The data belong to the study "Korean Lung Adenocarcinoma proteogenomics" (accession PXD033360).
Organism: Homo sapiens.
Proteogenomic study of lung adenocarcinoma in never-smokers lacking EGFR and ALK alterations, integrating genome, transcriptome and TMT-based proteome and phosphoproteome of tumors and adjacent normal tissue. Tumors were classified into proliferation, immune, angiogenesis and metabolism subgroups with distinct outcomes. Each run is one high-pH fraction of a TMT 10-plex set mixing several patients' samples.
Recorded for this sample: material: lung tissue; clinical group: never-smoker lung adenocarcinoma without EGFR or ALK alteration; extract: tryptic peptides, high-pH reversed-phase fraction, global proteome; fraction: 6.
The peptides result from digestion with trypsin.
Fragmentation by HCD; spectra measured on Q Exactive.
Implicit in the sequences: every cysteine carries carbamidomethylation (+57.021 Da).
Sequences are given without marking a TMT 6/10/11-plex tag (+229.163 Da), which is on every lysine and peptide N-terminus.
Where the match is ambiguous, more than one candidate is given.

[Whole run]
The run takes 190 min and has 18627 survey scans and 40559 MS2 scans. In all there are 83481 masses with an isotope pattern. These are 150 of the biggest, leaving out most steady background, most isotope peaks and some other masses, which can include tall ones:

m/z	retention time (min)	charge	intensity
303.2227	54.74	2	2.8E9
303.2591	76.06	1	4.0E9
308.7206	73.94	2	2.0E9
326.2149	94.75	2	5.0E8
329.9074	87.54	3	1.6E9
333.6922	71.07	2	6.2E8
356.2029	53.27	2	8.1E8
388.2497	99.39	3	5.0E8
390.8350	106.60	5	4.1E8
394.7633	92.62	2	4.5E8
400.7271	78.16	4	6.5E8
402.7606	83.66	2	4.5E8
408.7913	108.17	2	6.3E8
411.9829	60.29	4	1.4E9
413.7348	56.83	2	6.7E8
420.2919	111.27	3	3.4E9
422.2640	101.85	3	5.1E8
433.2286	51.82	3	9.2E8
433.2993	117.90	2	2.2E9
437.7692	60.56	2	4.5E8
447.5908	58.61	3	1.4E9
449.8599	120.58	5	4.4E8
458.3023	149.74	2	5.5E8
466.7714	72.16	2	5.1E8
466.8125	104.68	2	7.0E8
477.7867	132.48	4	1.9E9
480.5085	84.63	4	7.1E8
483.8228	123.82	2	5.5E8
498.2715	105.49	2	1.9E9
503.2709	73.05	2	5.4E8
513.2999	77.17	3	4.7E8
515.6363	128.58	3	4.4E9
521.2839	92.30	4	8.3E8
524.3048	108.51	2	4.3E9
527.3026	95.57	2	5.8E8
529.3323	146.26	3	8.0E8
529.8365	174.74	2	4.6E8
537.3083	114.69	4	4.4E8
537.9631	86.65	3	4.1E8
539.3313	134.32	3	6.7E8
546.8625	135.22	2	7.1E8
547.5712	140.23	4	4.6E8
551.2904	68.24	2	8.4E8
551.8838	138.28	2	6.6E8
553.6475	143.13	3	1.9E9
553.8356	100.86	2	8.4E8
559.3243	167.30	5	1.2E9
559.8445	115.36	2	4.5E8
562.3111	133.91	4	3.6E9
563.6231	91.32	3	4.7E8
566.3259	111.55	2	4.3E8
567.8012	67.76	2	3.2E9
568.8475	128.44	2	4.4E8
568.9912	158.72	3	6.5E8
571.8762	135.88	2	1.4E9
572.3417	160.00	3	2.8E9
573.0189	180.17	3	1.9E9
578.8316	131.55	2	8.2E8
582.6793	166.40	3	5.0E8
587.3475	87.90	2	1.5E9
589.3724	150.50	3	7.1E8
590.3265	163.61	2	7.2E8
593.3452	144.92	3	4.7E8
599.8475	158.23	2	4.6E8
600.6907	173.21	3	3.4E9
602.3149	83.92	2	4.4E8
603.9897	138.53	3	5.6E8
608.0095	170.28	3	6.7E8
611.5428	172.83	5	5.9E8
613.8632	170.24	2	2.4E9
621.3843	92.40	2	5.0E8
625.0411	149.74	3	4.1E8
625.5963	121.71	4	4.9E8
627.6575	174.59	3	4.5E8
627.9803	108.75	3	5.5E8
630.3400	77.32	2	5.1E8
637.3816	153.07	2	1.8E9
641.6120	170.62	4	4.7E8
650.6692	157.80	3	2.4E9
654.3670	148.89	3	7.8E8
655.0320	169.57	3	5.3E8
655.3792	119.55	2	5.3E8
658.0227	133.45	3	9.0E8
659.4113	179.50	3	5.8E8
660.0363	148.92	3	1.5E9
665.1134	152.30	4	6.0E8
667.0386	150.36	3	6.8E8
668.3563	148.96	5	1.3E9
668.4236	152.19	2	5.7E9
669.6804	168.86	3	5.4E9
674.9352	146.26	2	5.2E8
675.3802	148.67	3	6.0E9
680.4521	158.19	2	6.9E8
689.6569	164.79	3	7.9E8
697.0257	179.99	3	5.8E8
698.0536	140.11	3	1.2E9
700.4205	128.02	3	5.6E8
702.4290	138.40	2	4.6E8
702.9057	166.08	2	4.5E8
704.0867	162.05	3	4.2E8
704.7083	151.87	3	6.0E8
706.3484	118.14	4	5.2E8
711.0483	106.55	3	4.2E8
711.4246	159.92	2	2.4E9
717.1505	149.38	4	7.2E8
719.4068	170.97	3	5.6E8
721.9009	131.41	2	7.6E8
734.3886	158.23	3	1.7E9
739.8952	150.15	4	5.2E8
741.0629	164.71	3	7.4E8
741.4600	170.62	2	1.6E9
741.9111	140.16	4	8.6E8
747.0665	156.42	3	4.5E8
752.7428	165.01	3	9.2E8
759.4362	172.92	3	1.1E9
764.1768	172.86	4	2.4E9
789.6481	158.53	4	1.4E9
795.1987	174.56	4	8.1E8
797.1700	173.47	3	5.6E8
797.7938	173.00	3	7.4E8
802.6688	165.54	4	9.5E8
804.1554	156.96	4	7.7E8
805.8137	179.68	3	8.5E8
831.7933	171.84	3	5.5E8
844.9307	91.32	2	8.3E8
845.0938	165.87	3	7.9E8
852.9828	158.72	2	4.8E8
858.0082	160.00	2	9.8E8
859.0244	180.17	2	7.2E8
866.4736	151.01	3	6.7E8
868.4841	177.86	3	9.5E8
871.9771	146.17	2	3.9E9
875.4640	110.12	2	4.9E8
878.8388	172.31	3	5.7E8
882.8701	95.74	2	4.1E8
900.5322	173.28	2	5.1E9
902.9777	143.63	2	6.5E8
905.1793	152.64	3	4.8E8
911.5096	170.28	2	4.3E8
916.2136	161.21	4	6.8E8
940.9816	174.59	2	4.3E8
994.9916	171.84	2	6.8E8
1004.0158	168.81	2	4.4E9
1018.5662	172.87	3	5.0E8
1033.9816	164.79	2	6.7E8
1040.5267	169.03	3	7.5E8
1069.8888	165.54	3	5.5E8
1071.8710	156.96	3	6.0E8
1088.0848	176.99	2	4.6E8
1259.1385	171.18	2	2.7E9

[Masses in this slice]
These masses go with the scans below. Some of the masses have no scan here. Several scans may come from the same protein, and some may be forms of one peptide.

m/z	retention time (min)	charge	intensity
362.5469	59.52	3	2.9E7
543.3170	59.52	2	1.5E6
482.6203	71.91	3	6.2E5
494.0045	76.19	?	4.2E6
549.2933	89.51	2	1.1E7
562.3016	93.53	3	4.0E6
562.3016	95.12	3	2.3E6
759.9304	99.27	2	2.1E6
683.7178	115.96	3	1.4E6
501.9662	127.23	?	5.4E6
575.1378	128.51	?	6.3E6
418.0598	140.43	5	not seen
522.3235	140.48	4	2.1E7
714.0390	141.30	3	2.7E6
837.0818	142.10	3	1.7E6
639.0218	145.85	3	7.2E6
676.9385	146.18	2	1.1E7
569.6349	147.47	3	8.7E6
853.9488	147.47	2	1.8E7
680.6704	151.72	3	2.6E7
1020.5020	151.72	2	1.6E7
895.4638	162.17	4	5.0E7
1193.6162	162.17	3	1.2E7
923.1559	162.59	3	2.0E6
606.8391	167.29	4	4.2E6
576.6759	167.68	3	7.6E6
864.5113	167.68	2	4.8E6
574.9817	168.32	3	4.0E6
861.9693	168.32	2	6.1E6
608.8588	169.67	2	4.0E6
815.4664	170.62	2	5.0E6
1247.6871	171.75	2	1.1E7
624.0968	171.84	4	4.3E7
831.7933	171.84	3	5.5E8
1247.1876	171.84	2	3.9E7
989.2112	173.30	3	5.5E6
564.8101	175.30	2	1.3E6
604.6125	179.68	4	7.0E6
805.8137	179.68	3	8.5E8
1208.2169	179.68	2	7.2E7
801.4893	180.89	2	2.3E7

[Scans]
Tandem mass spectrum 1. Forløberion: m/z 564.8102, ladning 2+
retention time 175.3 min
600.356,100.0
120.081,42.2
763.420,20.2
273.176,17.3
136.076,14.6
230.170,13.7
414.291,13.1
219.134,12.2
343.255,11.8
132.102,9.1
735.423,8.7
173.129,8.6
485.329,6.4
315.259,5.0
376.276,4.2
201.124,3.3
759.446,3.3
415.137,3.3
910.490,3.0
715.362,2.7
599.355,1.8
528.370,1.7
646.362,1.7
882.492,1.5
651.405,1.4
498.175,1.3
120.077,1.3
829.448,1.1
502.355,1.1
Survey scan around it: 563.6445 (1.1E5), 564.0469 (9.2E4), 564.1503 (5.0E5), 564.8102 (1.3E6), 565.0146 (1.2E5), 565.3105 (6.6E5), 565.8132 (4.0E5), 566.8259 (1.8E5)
Assignments: imm(F) 120.081, y1 132.102, imm(Y) 136.076, y2-H2O 201.124, y2 219.134, whole tag 230.170, a1 315.259, b1 343.255, b2 414.291, b3 485.329, b4 600.356, a5 735.423, b5 763.420, a6 882.492, b6 910.490
Candidate: LAADYFSL
Estimated confidence: almost certain
Protein: Leucine-rich repeat-containing protein 14 (LRRC14, Q15048)

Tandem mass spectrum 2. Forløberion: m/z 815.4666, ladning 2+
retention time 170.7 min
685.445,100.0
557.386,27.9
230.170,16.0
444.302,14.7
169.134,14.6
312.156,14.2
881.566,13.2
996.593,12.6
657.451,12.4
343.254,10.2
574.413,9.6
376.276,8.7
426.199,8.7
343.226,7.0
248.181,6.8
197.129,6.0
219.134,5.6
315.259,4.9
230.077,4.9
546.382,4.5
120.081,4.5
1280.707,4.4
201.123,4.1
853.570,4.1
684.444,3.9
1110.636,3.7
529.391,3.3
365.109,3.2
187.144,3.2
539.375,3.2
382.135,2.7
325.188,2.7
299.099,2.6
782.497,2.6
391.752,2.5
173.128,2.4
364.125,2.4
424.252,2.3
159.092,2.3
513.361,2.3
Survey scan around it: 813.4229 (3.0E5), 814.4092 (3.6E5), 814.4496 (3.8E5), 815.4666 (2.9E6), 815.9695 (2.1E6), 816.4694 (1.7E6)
Assignments: int(PV-CO) 169.134, int(PV) 197.129, y2-H2O 201.123, y2 219.134, int(DN) 230.077, whole tag 230.170, int(PVD) 312.156, a1 315.259, int(QPV) 325.188, b1 343.254, int(PVDN) 426.199, b2 444.302, a3 529.391, b3-H2O 539.375, b3 557.386, a4 657.451, b4 685.445, b5 782.497, a6 853.570, b6 881.566, b7 996.593, b8 1110.636, b10-H2O 1280.707
Candidate: LTLQPVDNSTISL
Estimated confidence: almost certain
Protein: Calponin-3 (CNN3, Q15417)

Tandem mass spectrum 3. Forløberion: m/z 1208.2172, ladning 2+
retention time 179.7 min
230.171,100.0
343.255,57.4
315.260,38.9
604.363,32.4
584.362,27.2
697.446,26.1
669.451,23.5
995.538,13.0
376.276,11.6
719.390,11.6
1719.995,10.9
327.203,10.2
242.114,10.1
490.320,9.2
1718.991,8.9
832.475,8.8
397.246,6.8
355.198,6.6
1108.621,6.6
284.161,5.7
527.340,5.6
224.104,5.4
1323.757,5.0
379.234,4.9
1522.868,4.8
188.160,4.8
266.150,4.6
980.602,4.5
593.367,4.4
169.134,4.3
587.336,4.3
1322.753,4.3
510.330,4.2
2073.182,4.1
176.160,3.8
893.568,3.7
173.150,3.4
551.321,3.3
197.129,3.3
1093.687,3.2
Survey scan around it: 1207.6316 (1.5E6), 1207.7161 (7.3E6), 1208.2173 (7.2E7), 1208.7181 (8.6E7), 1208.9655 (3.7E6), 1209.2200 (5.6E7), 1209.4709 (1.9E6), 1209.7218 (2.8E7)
Assignments: int(PV-CO) 169.134, int(PV) 197.129, int(PSG-H2O) 224.104, whole tag 230.171, int(PSG) 242.114, int(PVS-H2O) 266.150, int(PVS) 284.161, a1 315.260, b1 343.255, int(PSGL) 355.198, y1 376.276, int(LPVS) 397.246, y2 490.320, int(PVSLL) 510.330, b3 527.340, int(PSGLPV) 551.321, b4 584.362, y3-NH3 587.336, y3 604.363, a5 669.451, b5 697.446, y4 719.390, y5 832.475, b7 893.568, b8 980.602, y6 995.538, b9 1093.687, y7 1108.621, y9 1322.753, y9 isotope 1323.757, y11 1522.868, y13 1718.991, y13 isotope 1719.995, y17 2073.182
Candidate: LPSGLPVSLLTLYLDNNK
Estimated confidence: almost certain
Protein: Lumican (LUM, P51884)

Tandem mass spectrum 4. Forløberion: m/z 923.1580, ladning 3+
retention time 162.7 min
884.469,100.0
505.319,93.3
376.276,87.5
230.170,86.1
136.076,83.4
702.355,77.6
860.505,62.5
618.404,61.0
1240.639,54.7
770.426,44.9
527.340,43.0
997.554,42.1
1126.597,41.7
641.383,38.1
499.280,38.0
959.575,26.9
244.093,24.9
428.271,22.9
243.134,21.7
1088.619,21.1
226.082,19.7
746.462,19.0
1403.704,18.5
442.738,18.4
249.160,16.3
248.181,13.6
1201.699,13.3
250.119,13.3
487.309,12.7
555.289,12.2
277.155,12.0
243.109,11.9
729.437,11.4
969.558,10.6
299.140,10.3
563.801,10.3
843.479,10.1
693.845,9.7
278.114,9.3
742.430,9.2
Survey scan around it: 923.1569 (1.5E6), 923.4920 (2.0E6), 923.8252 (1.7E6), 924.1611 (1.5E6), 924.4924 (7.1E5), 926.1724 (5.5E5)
Assignments: imm(Y) 136.076, int(NE-H2O) 226.082, whole tag 230.170, int(NQ) 243.109, int(LE) 243.134, int(NE) 244.093, int(YL-CO) 249.160, int(NY-CO) 250.119, int(YL) 277.155, int(NY) 278.114, y1 376.276, b2 428.271, y2-H2O 487.309, y2 505.319, b3 527.340, y3 618.404, b4 641.383, y4-NH3 729.437, a5 742.430, y4 746.462, b5 770.426, y5-NH3 843.479, y5 860.505, b6 884.469, y6 959.575, a7 969.558, b7 997.554, y7 1088.619, b8 1126.597, y8 1201.699, b9 1240.639, b10 1403.704
Candidate: PTVNENLENYYLEVNQLEK
Estimated confidence: almost certain
Protein: Lumican (LUM, P51884)

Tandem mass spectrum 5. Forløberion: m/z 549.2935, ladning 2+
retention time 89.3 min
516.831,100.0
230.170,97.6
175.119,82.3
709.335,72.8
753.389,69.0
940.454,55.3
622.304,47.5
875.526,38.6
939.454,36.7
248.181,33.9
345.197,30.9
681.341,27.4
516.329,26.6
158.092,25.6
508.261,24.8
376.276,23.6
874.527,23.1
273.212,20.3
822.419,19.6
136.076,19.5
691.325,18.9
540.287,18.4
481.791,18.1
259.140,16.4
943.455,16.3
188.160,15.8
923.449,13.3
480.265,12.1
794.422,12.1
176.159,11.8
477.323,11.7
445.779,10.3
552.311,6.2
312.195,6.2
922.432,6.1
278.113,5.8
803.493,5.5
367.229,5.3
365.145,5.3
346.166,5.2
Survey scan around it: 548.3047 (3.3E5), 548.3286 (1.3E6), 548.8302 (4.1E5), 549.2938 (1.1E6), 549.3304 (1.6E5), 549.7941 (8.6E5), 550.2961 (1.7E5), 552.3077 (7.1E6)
Assignments: imm(Y) 136.076, y1-NH3 158.092, y1 175.119, whole tag 230.170, y2-NH3 259.140, int(YN) 278.113, b1 345.197, int(YNS) 365.145, a2 480.265, b2 508.261, p-H2O^2 540.287, b3 622.304, a4 681.341, b4-H2O 691.325, b4 709.335, y6 753.389, a5 794.422, b5 822.419
Candidate: DYNSLTR
Estimated confidence: almost certain
Protein: Integrin beta-4 (ITGB4, P16144)

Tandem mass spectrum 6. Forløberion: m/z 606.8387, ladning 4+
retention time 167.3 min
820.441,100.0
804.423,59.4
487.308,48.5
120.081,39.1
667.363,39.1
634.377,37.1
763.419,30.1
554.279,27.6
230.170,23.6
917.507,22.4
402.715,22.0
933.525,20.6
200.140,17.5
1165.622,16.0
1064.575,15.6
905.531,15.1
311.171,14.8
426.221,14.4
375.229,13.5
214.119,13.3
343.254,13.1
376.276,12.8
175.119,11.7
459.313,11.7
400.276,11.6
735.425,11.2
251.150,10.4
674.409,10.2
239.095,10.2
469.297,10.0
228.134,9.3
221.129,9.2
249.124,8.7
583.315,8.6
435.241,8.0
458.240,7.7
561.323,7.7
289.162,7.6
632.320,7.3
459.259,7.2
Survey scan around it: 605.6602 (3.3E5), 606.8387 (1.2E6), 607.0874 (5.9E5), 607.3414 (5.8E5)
Assignments: imm(F) 120.081, y1 175.119, int(NL-CO) 200.140, int(VN) 214.119, int(TF-CO) 221.129, int(NL) 228.134, whole tag 230.170, int(TF) 249.124, int(IH) 251.150, y2 289.162, b1 343.254, b2 400.276, y6^2 402.715, y3 426.221, y7^2 459.259, a3 459.313, b3-H2O 469.297, b3 487.308, y4 554.279, y9^2 583.315, b4 634.377, y5 667.363, a5 735.425, b5 763.419, y6 804.423, b6 820.441, a7 905.531, y7 917.507, b7 933.525, y8 1064.575, y9 1165.622
Candidate: LGSFEGLVNLTFIHLQHNR
Estimated confidence: almost certain
Protein: Lumican (LUM, P51884)

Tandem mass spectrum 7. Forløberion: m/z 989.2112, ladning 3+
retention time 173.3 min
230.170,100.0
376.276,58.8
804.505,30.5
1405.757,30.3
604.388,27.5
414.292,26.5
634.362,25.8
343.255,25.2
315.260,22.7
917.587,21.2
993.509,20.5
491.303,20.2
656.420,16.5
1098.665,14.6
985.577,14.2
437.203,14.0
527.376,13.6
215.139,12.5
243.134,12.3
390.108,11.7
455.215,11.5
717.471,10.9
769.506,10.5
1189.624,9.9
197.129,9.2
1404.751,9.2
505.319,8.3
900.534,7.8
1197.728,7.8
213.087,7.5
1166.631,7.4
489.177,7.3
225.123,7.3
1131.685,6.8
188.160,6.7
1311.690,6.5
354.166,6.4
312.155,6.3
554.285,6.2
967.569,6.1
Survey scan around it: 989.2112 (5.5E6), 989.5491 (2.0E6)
Assignments: int(PV) 197.129, int(LE-CO) 215.139, int(LE-H2O) 225.123, whole tag 230.170, int(LE) 243.134, a1 315.260, b1 343.255, y1 376.276, b2 414.292, y2 505.319, b3 527.376, y3 634.362, b4 656.420, b5 769.506, b7-H2O 967.569, b7 985.577, y6 993.509, b8 1098.665, y8 1189.624, b9 1197.728, y20^2 1311.690
Candidate: IALELSELVVYCRPVPFDEEK as its M+1 isotope
Estimated confidence: almost certain
Protein: 1-phosphatidylinositol 4,5-bisphosphate phosphodiesterase gamma-1 (PLCG1, P19174)

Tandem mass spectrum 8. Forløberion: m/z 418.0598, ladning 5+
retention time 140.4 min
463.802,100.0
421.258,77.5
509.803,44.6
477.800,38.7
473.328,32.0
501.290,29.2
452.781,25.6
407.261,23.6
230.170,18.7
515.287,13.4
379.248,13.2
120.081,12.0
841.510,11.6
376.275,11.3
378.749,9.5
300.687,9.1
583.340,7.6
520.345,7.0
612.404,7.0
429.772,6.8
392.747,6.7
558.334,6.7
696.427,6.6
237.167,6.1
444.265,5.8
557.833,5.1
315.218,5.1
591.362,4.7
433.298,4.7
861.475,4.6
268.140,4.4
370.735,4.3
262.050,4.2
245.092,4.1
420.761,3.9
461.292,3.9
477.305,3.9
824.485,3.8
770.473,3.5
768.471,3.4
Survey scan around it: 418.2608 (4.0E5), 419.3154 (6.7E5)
Assignments: imm(F) 120.081, whole tag 230.170, y2^2 237.167, b3^2 300.687, y3^2 315.218, y4-NH3^2 370.735, y1 376.275, y4^2 379.248, b5^2 392.747, b6^2 421.258, b2 444.265, y5^2 452.781, y2 473.328, b7^2 477.800, y6-NH3^2 501.290, y6^2 509.803, y7-NH3^2 557.833, y7-NH3^2 isotope 558.334, b3-NH3 583.340, b9^2 591.362, y3-NH3 612.404, b4-NH3 696.427, b6-NH3 824.485, b6 841.510
Candidate: VDRLAGIINFQRPK as its M+1 isotope
Estimated confidence: almost certain
Protein: 26S proteasome non-ATPase regulatory subunit 12 (PSMD12, O00232)

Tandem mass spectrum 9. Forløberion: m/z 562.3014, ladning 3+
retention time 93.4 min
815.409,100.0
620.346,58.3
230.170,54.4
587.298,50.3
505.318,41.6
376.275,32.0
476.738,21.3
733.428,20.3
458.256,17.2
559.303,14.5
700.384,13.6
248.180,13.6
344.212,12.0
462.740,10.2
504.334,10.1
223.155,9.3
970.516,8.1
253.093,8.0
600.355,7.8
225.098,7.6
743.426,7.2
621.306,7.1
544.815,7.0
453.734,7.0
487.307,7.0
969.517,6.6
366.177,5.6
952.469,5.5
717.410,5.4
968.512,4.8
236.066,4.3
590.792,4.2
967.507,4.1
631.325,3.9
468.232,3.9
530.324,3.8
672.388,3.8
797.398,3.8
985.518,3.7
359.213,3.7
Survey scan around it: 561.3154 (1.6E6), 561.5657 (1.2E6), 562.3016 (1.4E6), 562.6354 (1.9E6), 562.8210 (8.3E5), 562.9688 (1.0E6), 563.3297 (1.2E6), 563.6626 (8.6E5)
Assignments: int(DH-CO) 225.098, whole tag 230.170, int(DH) 253.093, b1 344.212, int(IDH) 366.177, y1 376.275, b2 458.256, b6^2 476.738, y2-H2O 487.307, y2 505.318, a3 559.303, b3 587.298, b8^2 590.792, y3 620.346, a4 672.388, b4 700.384, y4 733.428, b5-H2O 797.398, b5 815.409, b6 952.469, y6-H2O 967.507, y6-H2O isotope 968.512, y6 985.518
Candidate: NNQ(deam)IDHIDEK
Estimated confidence: almost certain
Protein: Lumican (LUM, P51884)

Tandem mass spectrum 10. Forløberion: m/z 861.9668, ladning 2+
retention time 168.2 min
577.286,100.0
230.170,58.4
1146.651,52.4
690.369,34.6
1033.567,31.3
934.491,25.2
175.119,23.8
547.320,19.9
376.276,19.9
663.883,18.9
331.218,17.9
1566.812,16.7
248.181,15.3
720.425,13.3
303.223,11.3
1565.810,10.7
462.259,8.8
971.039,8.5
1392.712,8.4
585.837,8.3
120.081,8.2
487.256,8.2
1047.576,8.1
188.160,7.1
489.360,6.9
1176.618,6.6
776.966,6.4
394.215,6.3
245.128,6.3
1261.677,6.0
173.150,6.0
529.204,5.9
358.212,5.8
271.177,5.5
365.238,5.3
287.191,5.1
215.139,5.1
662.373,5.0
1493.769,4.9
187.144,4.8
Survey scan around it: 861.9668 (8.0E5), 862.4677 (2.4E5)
Assignments: imm(F) 120.081, y1 175.119, int(TL-CO) 187.144, int(TL) 215.139, whole tag 230.170, int(PF) 245.128, y2-NH3 271.177, a1 303.223, b1 331.218, int(LPF) 358.212, b2 462.259, int(PFLE) 487.256, y5 547.320, b3 577.286, a4 662.373, b4 690.369, b6 934.491, y9 1033.567, b7 1047.576, y10 1146.651, b8 1176.618, y11 1261.677, y12 1392.712
Candidate: TMDLPFLEASTLR
Estimated confidence: almost certain
Protein: 1-phosphatidylinositol 4,5-bisphosphate phosphodiesterase gamma-1 (PLCG1, P19174)

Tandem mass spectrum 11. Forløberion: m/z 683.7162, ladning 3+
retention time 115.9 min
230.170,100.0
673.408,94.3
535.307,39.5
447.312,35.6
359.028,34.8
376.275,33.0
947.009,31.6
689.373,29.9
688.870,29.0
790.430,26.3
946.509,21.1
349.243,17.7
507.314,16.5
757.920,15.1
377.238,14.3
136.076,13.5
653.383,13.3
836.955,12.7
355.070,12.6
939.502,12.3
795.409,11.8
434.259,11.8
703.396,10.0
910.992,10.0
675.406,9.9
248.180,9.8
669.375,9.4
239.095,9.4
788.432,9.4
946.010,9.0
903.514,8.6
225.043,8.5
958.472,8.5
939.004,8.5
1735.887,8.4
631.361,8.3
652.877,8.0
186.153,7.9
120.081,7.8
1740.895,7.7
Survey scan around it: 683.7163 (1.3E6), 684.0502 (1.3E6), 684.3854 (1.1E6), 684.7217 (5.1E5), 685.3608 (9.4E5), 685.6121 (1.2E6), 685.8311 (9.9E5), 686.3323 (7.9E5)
Assignments: imm(F) 120.081, whole tag 230.170, a1 349.243, y1 376.275, b1 377.238, b2 434.259, y2 447.312, a3 507.314, b3 535.307, b10^2 631.361, y4 673.408, a5 675.406, b11^2 688.870, b11^2 isotope 689.373, b5 703.396, y12^2 757.920, y5 788.432, b6 790.430, y14^2 836.955, b7 903.514
Candidate: FGTPASLTTRDPEAK
Estimated confidence: almost certain
Protein: FYN-binding protein 1 (FYB1, O15117)

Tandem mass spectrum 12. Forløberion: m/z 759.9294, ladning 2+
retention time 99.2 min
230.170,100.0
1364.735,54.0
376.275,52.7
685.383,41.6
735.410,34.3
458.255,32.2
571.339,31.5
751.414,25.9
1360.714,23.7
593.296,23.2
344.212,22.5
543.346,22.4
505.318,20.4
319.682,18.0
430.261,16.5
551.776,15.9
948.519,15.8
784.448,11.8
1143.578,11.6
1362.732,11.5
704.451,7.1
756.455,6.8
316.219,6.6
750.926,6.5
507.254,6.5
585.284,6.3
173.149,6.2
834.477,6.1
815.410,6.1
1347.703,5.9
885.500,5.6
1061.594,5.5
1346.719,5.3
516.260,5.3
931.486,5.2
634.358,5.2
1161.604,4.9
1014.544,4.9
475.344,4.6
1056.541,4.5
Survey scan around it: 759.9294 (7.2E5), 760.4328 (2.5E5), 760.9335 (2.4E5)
Assignments: whole tag 230.170, a1 316.219, b1 344.212, y1 376.275, a2 430.261, b2 458.255, y2 505.318, a3 543.346, b3 571.339, y3 634.358, b4 685.383, y4 735.410, p-H2O^2 750.926, p-NH3^2 751.414, a5 756.455, b5 784.448, y5 834.477, b6 885.500, y6-NH3 931.486, y6 948.519, b7 1014.544, y7 1061.594, b8 1143.578
Candidate: NNLNVTEEK
Estimated confidence: almost certain
Protein: Superoxide dismutase [Mn], mitochondrial (SOD2, P04179)

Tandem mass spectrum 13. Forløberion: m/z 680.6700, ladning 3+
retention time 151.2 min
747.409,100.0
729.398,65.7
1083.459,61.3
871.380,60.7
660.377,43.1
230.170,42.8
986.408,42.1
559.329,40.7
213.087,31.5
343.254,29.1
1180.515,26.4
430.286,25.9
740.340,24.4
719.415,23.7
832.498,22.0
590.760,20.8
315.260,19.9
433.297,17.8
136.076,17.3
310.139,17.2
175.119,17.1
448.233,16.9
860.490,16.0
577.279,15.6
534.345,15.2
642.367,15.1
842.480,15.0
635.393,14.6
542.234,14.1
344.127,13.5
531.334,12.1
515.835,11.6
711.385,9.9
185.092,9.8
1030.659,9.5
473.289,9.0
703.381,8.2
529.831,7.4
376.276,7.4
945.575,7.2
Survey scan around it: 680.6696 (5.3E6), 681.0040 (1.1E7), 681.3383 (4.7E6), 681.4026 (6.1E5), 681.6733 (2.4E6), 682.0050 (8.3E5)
Assignments: imm(Y) 136.076, y1 175.119, int(PD-CO) 185.092, int(PD) 213.087, whole tag 230.170, int(PPD) 310.139, a1 315.260, b1 343.254, int(PDM) 344.127, b2 430.286, y3 448.233, a3 531.334, y8^2 542.234, b3 559.329, y4 577.279, y9^2 590.760, b4-H2O 642.367, b4 660.377, a5 719.415, b5-H2O 729.398, y5 740.340, b5 747.409, a6 832.498, b6-H2O 842.480, b6 860.490, y6 871.380, y7 986.408, y8 1083.459, y9 1180.515
Candidate: ISETSLPPDMYECLR
Estimated confidence: almost certain
Protein: Lumican (LUM, P51884)

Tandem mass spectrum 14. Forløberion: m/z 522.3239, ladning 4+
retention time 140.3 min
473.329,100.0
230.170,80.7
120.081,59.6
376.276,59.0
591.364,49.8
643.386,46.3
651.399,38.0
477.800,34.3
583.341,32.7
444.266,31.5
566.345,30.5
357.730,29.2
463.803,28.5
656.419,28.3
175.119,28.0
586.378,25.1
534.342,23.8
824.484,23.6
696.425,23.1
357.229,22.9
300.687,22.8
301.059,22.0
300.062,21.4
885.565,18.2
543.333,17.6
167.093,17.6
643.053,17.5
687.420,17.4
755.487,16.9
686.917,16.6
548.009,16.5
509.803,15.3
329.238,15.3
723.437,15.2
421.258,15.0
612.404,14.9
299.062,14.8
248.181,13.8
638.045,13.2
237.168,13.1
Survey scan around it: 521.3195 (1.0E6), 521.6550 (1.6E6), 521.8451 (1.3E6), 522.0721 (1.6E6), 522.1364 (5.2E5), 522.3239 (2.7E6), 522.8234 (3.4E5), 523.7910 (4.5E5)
Assignments: imm(F) 120.081, whole tag 230.170, y2^2 237.168, b3^2 300.687, b1 329.238, b4^2 357.229, b4^2 isotope 357.730, y1 376.276, b6^2 421.258, b2 444.266, y2 473.329, b7^2 477.800, y6^2 509.803, b8^2 534.342, y12^3 548.009, y7^2 566.345, b3-NH3 583.341, b9^2 591.364, y3-NH3 612.404, y9^2 651.399, y10^2 686.917, y10^2 isotope 687.420, b4-NH3 696.425, b6-NH3 824.484
Candidate: VDRLAGIINFQRPK as its M+1 isotope
Estimated confidence: almost certain
Protein: 26S proteasome non-ATPase regulatory subunit 12 (PSMD12, O00232)

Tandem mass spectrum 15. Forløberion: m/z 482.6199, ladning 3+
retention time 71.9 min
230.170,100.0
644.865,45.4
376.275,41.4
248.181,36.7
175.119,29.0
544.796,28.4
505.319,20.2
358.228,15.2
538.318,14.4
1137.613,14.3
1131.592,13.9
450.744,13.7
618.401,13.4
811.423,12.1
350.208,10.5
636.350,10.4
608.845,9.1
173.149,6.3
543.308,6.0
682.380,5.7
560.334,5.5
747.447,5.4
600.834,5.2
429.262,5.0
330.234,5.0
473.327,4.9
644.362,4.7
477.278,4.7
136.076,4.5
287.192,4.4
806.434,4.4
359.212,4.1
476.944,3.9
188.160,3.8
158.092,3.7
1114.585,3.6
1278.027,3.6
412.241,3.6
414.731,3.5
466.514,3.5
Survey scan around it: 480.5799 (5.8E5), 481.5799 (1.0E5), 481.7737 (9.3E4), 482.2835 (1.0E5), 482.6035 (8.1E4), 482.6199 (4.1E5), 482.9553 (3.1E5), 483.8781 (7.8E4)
Assignments: whole tag 230.170, a1 330.234, b4^2 350.208, b1 358.228, y1 376.275, b2-NH3 412.241, b5^2 414.731, b2 429.262, p-NH3^3 476.944, p-NH3^3 isotope 477.278, y2 505.319, b3 543.308, y3 618.401, b4-NH3 682.380, y4 747.447, b5-NH3 811.423
Candidate: QANRELEK
Estimated confidence: almost certain
Protein: FYVE and coiled-coil domain-containing protein 1 (FYCO1, Q9BQS8)

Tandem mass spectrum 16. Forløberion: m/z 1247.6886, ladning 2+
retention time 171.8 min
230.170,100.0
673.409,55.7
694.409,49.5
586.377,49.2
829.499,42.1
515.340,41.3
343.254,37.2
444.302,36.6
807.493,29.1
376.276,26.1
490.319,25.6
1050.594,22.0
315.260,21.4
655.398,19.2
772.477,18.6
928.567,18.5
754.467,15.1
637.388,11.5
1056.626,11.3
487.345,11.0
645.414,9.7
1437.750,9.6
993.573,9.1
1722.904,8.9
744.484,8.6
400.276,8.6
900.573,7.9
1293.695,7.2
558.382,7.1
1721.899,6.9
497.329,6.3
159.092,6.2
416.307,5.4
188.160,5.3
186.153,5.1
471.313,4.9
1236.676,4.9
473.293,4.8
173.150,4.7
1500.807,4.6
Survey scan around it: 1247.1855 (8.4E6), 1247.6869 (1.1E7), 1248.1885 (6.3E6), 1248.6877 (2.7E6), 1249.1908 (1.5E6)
Assignments: imm(W) 159.092, whole tag 230.170, a1 315.260, b1 343.254, y1 376.276, a2 416.307, b2 444.302, y2-NH3 473.293, a3 487.345, y2 490.319, b3-H2O 497.329, b3 515.340, a4 558.382, b4 586.377, y3 637.388, a5 645.414, b5-H2O 655.398, b5 673.409, y4 694.409, a6 744.484, b6-H2O 754.467, b6 772.477, y5 807.493, b7 829.499, a8 900.573, b8 928.567, y6 993.573, y7 1050.594, b9 1056.626, y8 1236.676, y9 1293.695, y11 1437.750, b14 1500.807, y14 1721.899, y14 isotope 1722.904
Candidate: LTAASVGVQGSGWGWLGFNK as its M+1 isotope
Estimated confidence: almost certain
Protein: Superoxide dismutase [Mn], mitochondrial (SOD2, P04179)

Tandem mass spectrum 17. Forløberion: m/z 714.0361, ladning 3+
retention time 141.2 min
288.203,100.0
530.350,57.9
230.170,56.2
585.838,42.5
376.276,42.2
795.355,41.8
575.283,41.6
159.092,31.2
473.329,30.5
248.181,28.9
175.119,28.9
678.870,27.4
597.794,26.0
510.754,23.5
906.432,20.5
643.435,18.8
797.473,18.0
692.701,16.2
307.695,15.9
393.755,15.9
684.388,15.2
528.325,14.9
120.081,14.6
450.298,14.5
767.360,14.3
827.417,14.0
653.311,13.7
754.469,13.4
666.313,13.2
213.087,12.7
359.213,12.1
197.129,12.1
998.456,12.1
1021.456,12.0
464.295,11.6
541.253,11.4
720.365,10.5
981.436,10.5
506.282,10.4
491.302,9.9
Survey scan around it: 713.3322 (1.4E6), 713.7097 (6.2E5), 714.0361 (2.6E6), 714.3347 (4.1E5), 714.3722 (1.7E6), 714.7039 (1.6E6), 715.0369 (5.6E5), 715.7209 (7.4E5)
Assignments: imm(F) 120.081, imm(W) 159.092, whole tag 230.170, b1 359.213, y1 376.276, y2 473.329, b2 506.282, y3 530.350, y4 643.435, b3 666.313, p-CH4SO^3 692.701, y5-NH3 754.469, a4 767.360, b4 795.355, b5 981.436
Candidate: EFCEWM(ox)IQQIGPK
Estimated confidence: almost certain
Protein: HLA class II histocompatibility antigen, DM alpha chain (HLA-DMA, P28067)

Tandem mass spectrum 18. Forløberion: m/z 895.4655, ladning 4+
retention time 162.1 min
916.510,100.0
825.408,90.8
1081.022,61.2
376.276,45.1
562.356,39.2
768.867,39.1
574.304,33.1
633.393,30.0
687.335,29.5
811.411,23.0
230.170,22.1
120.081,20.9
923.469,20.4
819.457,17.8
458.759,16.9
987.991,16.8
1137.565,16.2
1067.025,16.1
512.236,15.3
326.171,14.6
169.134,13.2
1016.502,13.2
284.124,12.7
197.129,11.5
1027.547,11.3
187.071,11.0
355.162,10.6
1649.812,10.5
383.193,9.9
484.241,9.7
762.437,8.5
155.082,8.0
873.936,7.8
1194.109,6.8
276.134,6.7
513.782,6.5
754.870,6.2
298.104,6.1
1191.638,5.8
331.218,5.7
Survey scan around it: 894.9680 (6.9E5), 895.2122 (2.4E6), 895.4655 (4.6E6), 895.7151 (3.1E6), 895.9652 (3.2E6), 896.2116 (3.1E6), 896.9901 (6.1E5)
Assignments: imm(F) 120.081, int(PG) 155.082, int(PV-CO) 169.134, int(EG) 187.071, int(PV) 197.129, whole tag 230.170, int(FQ) 276.134, int(PGE) 284.124, int(PVE) 326.171, b1 331.218, int(PGEA) 355.162, y1 376.276, int(PVEG) 383.193, y6^2 458.759, int(PVEGE) 512.236, y7-H2O^2 513.782, y2 562.356, b3 574.304, y3 633.393, b11^2 687.335, y4 762.437, b12^2 768.867, y5 819.457, b13^2 825.408, b14^2 873.936, y6 916.510, b15^2 923.469, b16^2 987.991, b17^2 1016.502, y7-NH3 1027.547, b18^2 1081.022, b19^2 1137.565, y8 1191.638, b20^2 1194.109, b13 1649.812
Candidate: TQDGTAQGNRDYIPVEGELLFQPGEAWK as its M+1 isotope
Estimated confidence: almost certain
Protein: Integrin beta-4 (ITGB4, P16144)

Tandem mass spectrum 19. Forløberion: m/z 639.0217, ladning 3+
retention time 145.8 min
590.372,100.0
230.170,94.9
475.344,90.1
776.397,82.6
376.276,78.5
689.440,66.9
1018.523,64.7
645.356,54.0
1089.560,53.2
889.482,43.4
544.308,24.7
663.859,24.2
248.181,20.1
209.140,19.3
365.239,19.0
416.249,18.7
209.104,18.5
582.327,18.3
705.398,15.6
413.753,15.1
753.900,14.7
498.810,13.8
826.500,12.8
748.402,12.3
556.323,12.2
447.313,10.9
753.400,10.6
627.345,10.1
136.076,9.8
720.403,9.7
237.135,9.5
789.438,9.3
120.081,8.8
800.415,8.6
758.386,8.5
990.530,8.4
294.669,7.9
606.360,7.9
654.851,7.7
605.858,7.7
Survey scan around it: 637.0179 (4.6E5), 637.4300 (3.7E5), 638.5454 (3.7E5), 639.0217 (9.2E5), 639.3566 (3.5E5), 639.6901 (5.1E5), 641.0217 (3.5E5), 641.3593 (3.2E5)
Assignments: int(AH) 209.104, int(HV-CO) 209.140, whole tag 230.170, int(HV) 237.135, y1 376.276, y5^2 413.753, b1 416.249, y2 475.344, b2 544.308, y3 590.372, b3-H2O 627.345, b3 645.356, y4 689.440, a4 748.402, b4-H2O 758.386, b4 776.397, y5 826.500, b5 889.482, a6 990.530, b6 1018.523, b7 1089.560
Candidate: WQTMIEAHVDVK
Estimated confidence: almost certain
Protein: Small ribosomal subunit protein eS1 (RPS3A, P61247)

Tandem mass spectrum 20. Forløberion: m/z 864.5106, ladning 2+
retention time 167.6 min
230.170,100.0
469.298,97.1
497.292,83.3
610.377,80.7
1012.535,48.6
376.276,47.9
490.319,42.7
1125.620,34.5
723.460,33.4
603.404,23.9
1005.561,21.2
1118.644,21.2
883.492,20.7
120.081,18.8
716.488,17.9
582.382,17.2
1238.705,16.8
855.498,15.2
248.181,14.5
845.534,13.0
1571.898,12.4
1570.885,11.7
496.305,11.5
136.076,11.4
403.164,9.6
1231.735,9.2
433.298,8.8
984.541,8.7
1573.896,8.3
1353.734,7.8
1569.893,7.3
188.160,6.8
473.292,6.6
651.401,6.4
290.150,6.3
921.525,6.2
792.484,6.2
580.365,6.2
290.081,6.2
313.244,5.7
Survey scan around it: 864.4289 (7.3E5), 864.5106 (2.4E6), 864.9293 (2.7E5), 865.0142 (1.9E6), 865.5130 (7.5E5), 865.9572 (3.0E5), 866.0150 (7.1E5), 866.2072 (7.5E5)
Assignments: whole tag 230.170, int(CE) 290.081, y1 376.276, int(LCE) 403.164, a3 469.298, y2-NH3 473.292, y2 490.319, b3 497.292, a4 582.382, y3 603.404, b4 610.377, y4 716.488, b5 723.460, y5 845.534, p-H2O^2 855.498, b6 883.492, a7 984.541, y6 1005.561, b7 1012.535, y7 1118.644, b8 1125.620, y8 1231.735, b9 1238.705
Candidate: D(-h2o)GIILCELINK
Estimated confidence: highly likely
Protein: Calponin-3 (CNN3, Q15417)

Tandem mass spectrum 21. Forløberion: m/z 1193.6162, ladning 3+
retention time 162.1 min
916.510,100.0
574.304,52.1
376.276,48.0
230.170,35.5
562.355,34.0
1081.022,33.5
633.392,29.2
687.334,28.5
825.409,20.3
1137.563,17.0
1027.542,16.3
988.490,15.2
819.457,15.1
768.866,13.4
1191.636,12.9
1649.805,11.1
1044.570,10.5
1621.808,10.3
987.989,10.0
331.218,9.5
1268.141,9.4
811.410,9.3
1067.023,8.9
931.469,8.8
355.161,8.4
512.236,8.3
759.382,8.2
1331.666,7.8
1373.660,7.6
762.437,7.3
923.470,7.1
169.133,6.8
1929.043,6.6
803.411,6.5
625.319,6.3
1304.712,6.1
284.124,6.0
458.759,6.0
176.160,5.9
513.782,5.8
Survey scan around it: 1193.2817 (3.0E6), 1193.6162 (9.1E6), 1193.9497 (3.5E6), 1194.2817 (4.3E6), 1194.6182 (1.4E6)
Assignments: whole tag 230.170, int(PGE) 284.124, b1 331.218, int(PGEA) 355.161, y1 376.276, y6^2 458.759, int(PVEGE) 512.236, y7-H2O^2 513.782, y2 562.355, b3 574.304, int(PVEGEL) 625.319, y3 633.392, b11^2 687.334, y4 762.437, b12^2 768.866, b6 803.411, y5 819.457, b13^2 825.409, y6 916.510, b15^2 923.470, b7 931.469, b16^2 987.989, b8 988.490, y7-NH3 1027.542, y7 1044.570, b18^2 1081.022, b19^2 1137.563, y8 1191.636, y9 1304.712, b22^2 1331.666, b11 1373.660, a13 1621.808, b13 1649.805, y15 1929.043
Candidate: TQDGTAQGNRDYIPVEGELLFQPGEAWK as its M+1 isotope
Estimated confidence: almost certain
Protein: Integrin beta-4 (ITGB4, P16144)

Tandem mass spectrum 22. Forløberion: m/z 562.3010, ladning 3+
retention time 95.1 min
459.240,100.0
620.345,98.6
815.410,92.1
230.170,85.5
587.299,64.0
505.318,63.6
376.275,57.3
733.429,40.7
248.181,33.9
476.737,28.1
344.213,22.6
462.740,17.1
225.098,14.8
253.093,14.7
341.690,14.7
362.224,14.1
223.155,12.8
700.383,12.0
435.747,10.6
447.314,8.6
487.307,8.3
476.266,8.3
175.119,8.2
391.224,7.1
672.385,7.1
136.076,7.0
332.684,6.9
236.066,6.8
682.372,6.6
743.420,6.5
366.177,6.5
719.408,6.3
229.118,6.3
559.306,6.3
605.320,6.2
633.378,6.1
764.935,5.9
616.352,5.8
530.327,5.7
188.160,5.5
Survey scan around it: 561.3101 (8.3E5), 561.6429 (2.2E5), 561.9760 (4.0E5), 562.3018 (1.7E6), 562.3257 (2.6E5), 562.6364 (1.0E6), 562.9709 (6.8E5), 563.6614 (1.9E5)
The same precursor as scan 9, but 2 min later. A modification may sit on another residue here, which would move the fragments between the two sites. Recurring here: scan 9's b3, b4, b5, b6^2, y1, y2, y3 and y4.
Assignments: int(DH-CO) 225.098, int(ID) 229.118, whole tag 230.170, int(DH) 253.093, b1 344.213, int(IDH) 366.177, y1 376.275, y5^2 435.747, b2 459.240, b6^2 476.737, y2-H2O 487.307, y2 505.318, a3 559.306, b3 587.299, y8-NH3^2 605.320, y3 620.345, a4 672.385, b4-H2O 682.372, b4 700.383, y4 733.429, b5 815.410
Candidate: NN(deam)QIDHIDEK
Estimated confidence: almost certain
Protein: Lumican (LUM, P51884)

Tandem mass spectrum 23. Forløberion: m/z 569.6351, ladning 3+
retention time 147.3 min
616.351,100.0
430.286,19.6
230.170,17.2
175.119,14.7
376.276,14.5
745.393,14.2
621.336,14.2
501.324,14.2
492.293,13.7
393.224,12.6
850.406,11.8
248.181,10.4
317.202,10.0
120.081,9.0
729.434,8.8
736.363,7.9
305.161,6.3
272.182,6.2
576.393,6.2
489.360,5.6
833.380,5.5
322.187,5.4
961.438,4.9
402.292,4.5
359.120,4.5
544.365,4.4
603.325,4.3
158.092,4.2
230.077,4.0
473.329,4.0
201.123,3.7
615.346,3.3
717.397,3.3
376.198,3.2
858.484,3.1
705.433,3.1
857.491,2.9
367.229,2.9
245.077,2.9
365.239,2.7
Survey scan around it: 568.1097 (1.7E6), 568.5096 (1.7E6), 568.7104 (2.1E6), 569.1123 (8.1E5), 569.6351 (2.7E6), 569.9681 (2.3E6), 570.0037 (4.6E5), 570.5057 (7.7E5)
Assignments: imm(F) 120.081, y1-NH3 158.092, y1 175.119, int(ND) 230.077, whole tag 230.170, int(DE) 245.077, y2-NH3 305.161, b1 317.202, y2 322.187, int(NDE) 359.120, y3-NH3 376.198, y3 393.224, a2 402.292, b2 430.286, a3 473.329, y4 492.293, b3 501.324, y5-H2O 603.325, b4 616.351, y5 621.336, b5 729.434, y6 736.363, y7-NH3 833.380, y7 850.406, b6 857.491, y8-NH3 961.438
Candidate: SLADLQNDEVAFR
Estimated confidence: almost certain
Protein: Small ribosomal subunit protein eS1 (RPS3A, P61247)

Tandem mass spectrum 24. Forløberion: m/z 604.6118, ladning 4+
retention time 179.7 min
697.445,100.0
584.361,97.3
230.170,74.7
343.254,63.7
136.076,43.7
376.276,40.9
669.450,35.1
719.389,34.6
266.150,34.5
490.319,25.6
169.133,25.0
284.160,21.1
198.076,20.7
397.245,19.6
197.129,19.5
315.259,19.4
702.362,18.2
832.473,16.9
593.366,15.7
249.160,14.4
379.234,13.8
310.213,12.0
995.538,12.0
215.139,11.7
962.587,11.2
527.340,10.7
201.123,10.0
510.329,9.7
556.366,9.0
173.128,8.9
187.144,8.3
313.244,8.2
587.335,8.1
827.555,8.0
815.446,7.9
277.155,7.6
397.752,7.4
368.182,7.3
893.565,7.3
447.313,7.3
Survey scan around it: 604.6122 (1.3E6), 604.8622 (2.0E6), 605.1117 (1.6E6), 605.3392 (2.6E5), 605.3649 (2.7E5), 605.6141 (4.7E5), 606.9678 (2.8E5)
Same neutral mass as scan 3, in a different charge state and at about the same time. The peaks in common include that scan's b4, b5, b7, y1, y2, y4, y5 and y6.
Assignments: imm(Y) 136.076, int(PV-CO) 169.133, int(SL-CO) 173.128, int(LT-CO) 187.144, int(PV) 197.129, int(SL) 201.123, int(LT) 215.139, whole tag 230.170, int(LY-CO) 249.160, int(PVS-H2O) 266.150, int(LY) 277.155, int(PVS) 284.160, int(LPV) 310.213, a1 315.259, b1 343.254, y1 376.276, int(LPVS) 397.245, y2 490.319, int(PVSLL) 510.329, b3 527.340, a4 556.366, b4 584.361, y3-NH3 587.335, a5 669.450, b5 697.445, y4-NH3 702.362, y4 719.389, y5-NH3 815.446, y5 832.473, b7 893.565, b8-H2O 962.587, y6 995.538
Candidate: LPSGLPVSLLTLYLDNNK
Estimated confidence: almost certain
Protein: Lumican (LUM, P51884)

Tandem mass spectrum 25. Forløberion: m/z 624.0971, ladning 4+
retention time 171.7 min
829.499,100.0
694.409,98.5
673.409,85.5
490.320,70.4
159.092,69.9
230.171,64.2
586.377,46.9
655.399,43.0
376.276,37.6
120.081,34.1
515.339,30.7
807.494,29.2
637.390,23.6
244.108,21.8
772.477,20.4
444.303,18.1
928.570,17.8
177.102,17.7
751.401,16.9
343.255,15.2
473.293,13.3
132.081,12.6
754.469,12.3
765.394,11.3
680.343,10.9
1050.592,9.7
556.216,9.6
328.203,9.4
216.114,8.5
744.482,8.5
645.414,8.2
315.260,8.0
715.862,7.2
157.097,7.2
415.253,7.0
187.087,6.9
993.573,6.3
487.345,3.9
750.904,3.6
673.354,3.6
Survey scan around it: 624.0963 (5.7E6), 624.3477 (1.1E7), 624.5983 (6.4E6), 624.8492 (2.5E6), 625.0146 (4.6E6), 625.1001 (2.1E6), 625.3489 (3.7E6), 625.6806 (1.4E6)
Assignments: imm(F) 120.081, int(VG) 157.097, imm(W) 159.092, int(GW-CO) 216.114, whole tag 230.171, int(GW) 244.108, a1 315.260, b1 343.255, y1 376.276, b2 444.303, y2-NH3 473.293, a3 487.345, y2 490.320, b3 515.339, b4 586.377, y3 637.390, a5 645.414, b5-H2O 655.399, b5 673.409, y4 694.409, a6 744.482, b6-H2O 754.469, b6 772.477, y5 807.494, b7 829.499, b8 928.570, y6 993.573, y7 1050.592
Candidate: LTAASVGVQGSGWGWLGFNK
Estimated confidence: almost certain
Protein: Superoxide dismutase [Mn], mitochondrial (SOD2, P04179)

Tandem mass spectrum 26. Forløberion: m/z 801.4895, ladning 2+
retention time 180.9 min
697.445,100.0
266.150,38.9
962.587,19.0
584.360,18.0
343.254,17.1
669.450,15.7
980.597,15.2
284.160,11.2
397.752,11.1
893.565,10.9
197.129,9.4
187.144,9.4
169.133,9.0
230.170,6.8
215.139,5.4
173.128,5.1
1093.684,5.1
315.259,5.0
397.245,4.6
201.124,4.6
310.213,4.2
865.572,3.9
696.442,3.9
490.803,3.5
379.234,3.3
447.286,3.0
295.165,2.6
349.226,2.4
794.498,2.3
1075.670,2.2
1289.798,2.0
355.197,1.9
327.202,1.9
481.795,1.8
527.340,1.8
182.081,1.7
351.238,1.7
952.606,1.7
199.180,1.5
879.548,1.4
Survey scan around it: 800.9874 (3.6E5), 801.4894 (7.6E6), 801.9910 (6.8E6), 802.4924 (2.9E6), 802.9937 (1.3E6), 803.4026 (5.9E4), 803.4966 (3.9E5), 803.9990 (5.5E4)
Against scan 24, the neutral mass is about 813.45 Da lighter. The peaks in common include scan 24's b1, b3, b4, b5 and b7. Shifted by that mass: that scan's y6 to 182.081 (y1 here).
Assignments: int(PV-CO) 169.133, int(SL-CO) 173.128, y1 182.081, int(LT-CO) 187.144, int(PV) 197.129, int(SL) 201.124, int(LT) 215.139, whole tag 230.170, int(PVS-H2O) 266.150, int(PVS) 284.160, y2 295.165, int(LPV) 310.213, a1 315.259, b1 343.254, int(PSGL) 355.197, int(LPVS) 397.245, b3 527.340, b4 584.360, a5 669.450, b5 697.445, b6 794.498, a7 865.572, b7 893.565, a8 952.606, b8-H2O 962.587, b8 980.597, b9-H2O 1075.670, b9 1093.684, b11-H2O 1289.798
Candidate: LPSGLPVSLLTLY
Estimated confidence: almost certain
Protein: Lumican (LUM, P51884)

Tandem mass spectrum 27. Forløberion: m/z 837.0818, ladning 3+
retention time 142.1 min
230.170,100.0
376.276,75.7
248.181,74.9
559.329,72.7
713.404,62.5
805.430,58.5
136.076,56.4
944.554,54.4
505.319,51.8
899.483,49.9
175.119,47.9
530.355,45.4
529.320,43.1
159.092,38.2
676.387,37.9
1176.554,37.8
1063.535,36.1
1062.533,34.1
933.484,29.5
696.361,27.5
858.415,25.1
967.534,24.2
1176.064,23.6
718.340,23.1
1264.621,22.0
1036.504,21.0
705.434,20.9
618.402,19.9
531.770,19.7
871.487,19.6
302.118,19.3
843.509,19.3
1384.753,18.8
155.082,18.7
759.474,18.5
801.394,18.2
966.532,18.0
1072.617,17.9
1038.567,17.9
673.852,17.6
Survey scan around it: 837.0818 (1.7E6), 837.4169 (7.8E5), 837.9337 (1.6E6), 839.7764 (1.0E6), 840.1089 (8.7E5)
Assignments: imm(Y) 136.076, y1 175.119, whole tag 230.170, b4 718.340, b11^2 801.394, b12^2 858.415, y8 1036.504, y10 1264.621
Candidate: ECAQLRQEVEENLNEVYR as its M+1 isotope
Estimated confidence: more likely than not
Protein: Integrin beta-4 (ITGB4, P16144), if the peptide is right

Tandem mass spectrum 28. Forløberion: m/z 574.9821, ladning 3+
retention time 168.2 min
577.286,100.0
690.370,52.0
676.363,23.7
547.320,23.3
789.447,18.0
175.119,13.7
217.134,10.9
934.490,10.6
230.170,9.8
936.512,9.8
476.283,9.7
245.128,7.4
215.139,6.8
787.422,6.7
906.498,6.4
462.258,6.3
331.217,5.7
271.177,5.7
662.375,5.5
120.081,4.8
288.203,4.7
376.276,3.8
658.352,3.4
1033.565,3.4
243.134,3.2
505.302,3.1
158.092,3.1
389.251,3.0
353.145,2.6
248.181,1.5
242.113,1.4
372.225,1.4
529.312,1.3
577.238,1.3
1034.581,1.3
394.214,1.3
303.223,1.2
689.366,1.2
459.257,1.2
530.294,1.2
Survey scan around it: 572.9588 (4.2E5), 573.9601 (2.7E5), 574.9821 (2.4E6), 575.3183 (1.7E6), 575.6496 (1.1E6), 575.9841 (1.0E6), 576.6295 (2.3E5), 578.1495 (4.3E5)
Same neutral mass as scan 10, at another charge and at about the same time. The peaks in common include that scan's b1, b2, b3, b4, b6, y1, y5 and y9.
Assignments: imm(F) 120.081, y1-NH3 158.092, y1 175.119, int(TL) 215.139, int(PF-CO) 217.134, whole tag 230.170, int(LE) 243.134, int(PF) 245.128, y2-NH3 271.177, y2 288.203, a1 303.223, b1 331.217, y3-NH3 372.225, y3 389.251, y4-NH3 459.257, b2 462.258, y4 476.283, y5-H2O 529.312, y5-NH3 530.294, y5 547.320, b3 577.286, y6-H2O 658.352, a4 662.375, y6 676.363, b4 690.370, b5 787.422, y7 789.447, a6 906.498, b6 934.490, y8 936.512, y9 1033.565
Candidate: TMDLPFLEASTLR
Estimated confidence: almost certain
Protein: 1-phosphatidylinositol 4,5-bisphosphate phosphodiesterase gamma-1 (PLCG1, P19174)

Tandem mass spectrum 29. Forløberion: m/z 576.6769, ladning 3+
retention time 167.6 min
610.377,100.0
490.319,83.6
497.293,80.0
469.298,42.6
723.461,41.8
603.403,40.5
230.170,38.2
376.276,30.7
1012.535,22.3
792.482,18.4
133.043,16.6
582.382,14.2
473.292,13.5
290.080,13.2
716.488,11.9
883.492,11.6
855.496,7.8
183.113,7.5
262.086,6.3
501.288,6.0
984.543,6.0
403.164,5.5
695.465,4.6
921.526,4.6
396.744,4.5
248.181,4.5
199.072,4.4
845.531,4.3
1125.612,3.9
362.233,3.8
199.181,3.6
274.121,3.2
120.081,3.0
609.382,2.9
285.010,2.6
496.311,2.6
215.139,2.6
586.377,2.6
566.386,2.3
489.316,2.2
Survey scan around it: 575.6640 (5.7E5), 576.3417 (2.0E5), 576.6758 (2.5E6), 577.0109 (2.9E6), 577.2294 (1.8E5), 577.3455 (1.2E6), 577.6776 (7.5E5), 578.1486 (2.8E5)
The same neutral mass as scan 20, at another charge and at about the same time. Shared peaks include scan 20's b6, b7, b8, y1, y2, y3, y4 and y5.
Assignments: imm(C(cam)) 133.043, whole tag 230.170, int(CE-CO) 262.086, int(LC) 274.121, int(CE) 290.080, y1 376.276, int(LCE) 403.164, a3 469.298, y2-NH3 473.292, y2 490.319, b3 497.293, a4 582.382, y3-NH3 586.377, y3 603.403, b4 610.377, a5 695.465, y4 716.488, b5 723.461, y5 845.531, a6 855.496, b6 883.492, a7 984.543, b7 1012.535, b8 1125.612
Candidate: D(-h2o)GIILCELINK
Estimated confidence: highly likely
Protein: Calponin-3 (CNN3, Q15417)

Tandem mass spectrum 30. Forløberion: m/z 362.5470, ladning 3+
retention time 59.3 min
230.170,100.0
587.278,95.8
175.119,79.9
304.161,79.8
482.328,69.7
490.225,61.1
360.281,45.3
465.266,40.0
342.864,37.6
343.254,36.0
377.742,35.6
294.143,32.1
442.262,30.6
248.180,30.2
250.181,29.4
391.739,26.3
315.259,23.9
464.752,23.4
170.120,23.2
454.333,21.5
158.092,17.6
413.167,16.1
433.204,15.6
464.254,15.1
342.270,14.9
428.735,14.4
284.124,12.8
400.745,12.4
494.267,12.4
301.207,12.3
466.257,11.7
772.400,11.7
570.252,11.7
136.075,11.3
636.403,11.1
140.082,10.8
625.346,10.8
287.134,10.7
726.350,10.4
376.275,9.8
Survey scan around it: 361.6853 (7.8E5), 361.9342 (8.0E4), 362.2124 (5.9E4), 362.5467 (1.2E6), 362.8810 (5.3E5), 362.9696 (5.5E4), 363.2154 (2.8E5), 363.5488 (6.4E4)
Assignments: y1-NH3 158.092, y1 175.119, whole tag 230.170, b2^2 250.181, int(PGE) 284.124, y2-NH3 287.134, y5^2 294.143, y2 304.161, a1 315.259, b1 343.254, b5^2 391.739, int(PGEE) 413.167, y3 433.204, b2-NH3 482.328, y4 490.225, y5-NH3 570.252, y5 587.278, b4-NH3 636.403, y6-NH3 726.350
Candidate: LRPGEER
Estimated confidence: almost certain
Protein: Integrin beta-4 (ITGB4, P16144)

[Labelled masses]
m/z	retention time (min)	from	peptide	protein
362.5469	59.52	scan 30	LRPGEER	ITGB4
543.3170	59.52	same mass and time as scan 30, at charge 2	LRPGEER	ITGB4
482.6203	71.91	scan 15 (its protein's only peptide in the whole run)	QANRELEK	FYCO1 (rests on one peptide)
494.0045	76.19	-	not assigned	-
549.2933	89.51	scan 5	DYNSLTR	ITGB4
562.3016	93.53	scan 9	NNQ(deam)IDHIDEK	LUM
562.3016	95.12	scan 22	NN(deam)QIDHIDEK	LUM
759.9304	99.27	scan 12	NNLNVTEEK	SOD2
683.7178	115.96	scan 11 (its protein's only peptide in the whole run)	FGTPASLTTRDPEAK	FYB1 (rests on one peptide)
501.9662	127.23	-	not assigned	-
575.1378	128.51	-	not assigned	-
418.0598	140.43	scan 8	VDRLAGIINFQRPK as its M+1 isotope	PSMD12
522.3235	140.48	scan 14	VDRLAGIINFQRPK as its M+1 isotope	PSMD12
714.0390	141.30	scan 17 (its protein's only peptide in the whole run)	EFCEWM(ox)IQQIGPK	HLA-DMA (rests on one peptide)
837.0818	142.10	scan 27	ECAQLRQEVEENLNEVYR as its M+1 isotope (uncertain)	ITGB4, if the peptide is right
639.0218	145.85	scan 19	WQTMIEAHVDVK	RPS3A
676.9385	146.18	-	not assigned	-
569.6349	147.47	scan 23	SLADLQNDEVAFR	RPS3A
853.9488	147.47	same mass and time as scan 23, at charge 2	SLADLQNDEVAFR	RPS3A
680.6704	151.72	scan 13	ISETSLPPDMYECLR	LUM
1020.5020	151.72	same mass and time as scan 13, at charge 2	ISETSLPPDMYECLR	LUM
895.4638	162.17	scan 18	TQDGTAQGNRDYIPVEGELLFQPGEAWK as its M+1 isotope	ITGB4
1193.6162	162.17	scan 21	TQDGTAQGNRDYIPVEGELLFQPGEAWK as its M+1 isotope	ITGB4
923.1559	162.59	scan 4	PTVNENLENYYLEVNQLEK	LUM
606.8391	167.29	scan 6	LGSFEGLVNLTFIHLQHNR	LUM
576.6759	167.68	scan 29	D(-h2o)GIILCELINK	CNN3
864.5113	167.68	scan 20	D(-h2o)GIILCELINK	CNN3
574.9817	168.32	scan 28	TMDLPFLEASTLR	PLCG1
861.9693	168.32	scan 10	TMDLPFLEASTLR	PLCG1
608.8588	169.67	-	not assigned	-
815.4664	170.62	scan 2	LTLQPVDNSTISL	CNN3
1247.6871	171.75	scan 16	LTAASVGVQGSGWGWLGFNK as its M+1 isotope	SOD2
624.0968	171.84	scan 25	LTAASVGVQGSGWGWLGFNK	SOD2
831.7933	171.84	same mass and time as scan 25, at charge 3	LTAASVGVQGSGWGWLGFNK	SOD2
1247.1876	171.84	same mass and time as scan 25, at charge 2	LTAASVGVQGSGWGWLGFNK	SOD2
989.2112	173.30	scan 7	IALELSELVVYCRPVPFDEEK as its M+1 isotope	PLCG1
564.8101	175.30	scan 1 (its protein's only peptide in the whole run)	LAADYFSL	LRRC14 (rests on one peptide)
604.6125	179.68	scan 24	LPSGLPVSLLTLYLDNNK	LUM
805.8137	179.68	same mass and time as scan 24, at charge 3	LPSGLPVSLLTLYLDNNK	LUM
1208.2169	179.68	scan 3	LPSGLPVSLLTLYLDNNK	LUM
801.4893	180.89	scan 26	LPSGLPVSLLTLY	LUM

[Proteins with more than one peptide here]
- Scans 2, 20 and 29: 2 peptides of Calponin-3 (CNN3, Q15417). These scans cover residues 54-64 and 233-245 of its 329 residues.
- Scans 3, 4, 6, 9, 13, 22, 24 and 26: 6 peptides of Lumican (LUM, P51884). These scans cover residues 75-84, 152-170, 199-216, 270-288 and 316-330 of its 338 residues.
- Scans 5, 18, 21 and 30: 3 peptides of Integrin beta-4 (ITGB4, P16144). These scans cover residues 110-116, 1028-1055 and 1491-1497 of its 1822 residues. Scan 27 may belong here too.
- Scans 7, 10 and 28: 2 peptides of 1-phosphatidylinositol 4,5-bisphosphate phosphodiesterase gamma-1 (PLCG1, P19174). These scans cover residues 227-239 and 949-969 of its 1290 residues.
- Scans 12, 16 and 25: 2 peptides of Superoxide dismutase [Mn], mitochondrial (SOD2, P04179). These scans cover residues 60-68 and 135-154 of its 222 residues.
- Scans 19 and 23: 2 peptides of Small ribosomal subunit protein eS1 (RPS3A, P61247). These scans cover residues 70-82 and 117-128 of its 264 residues.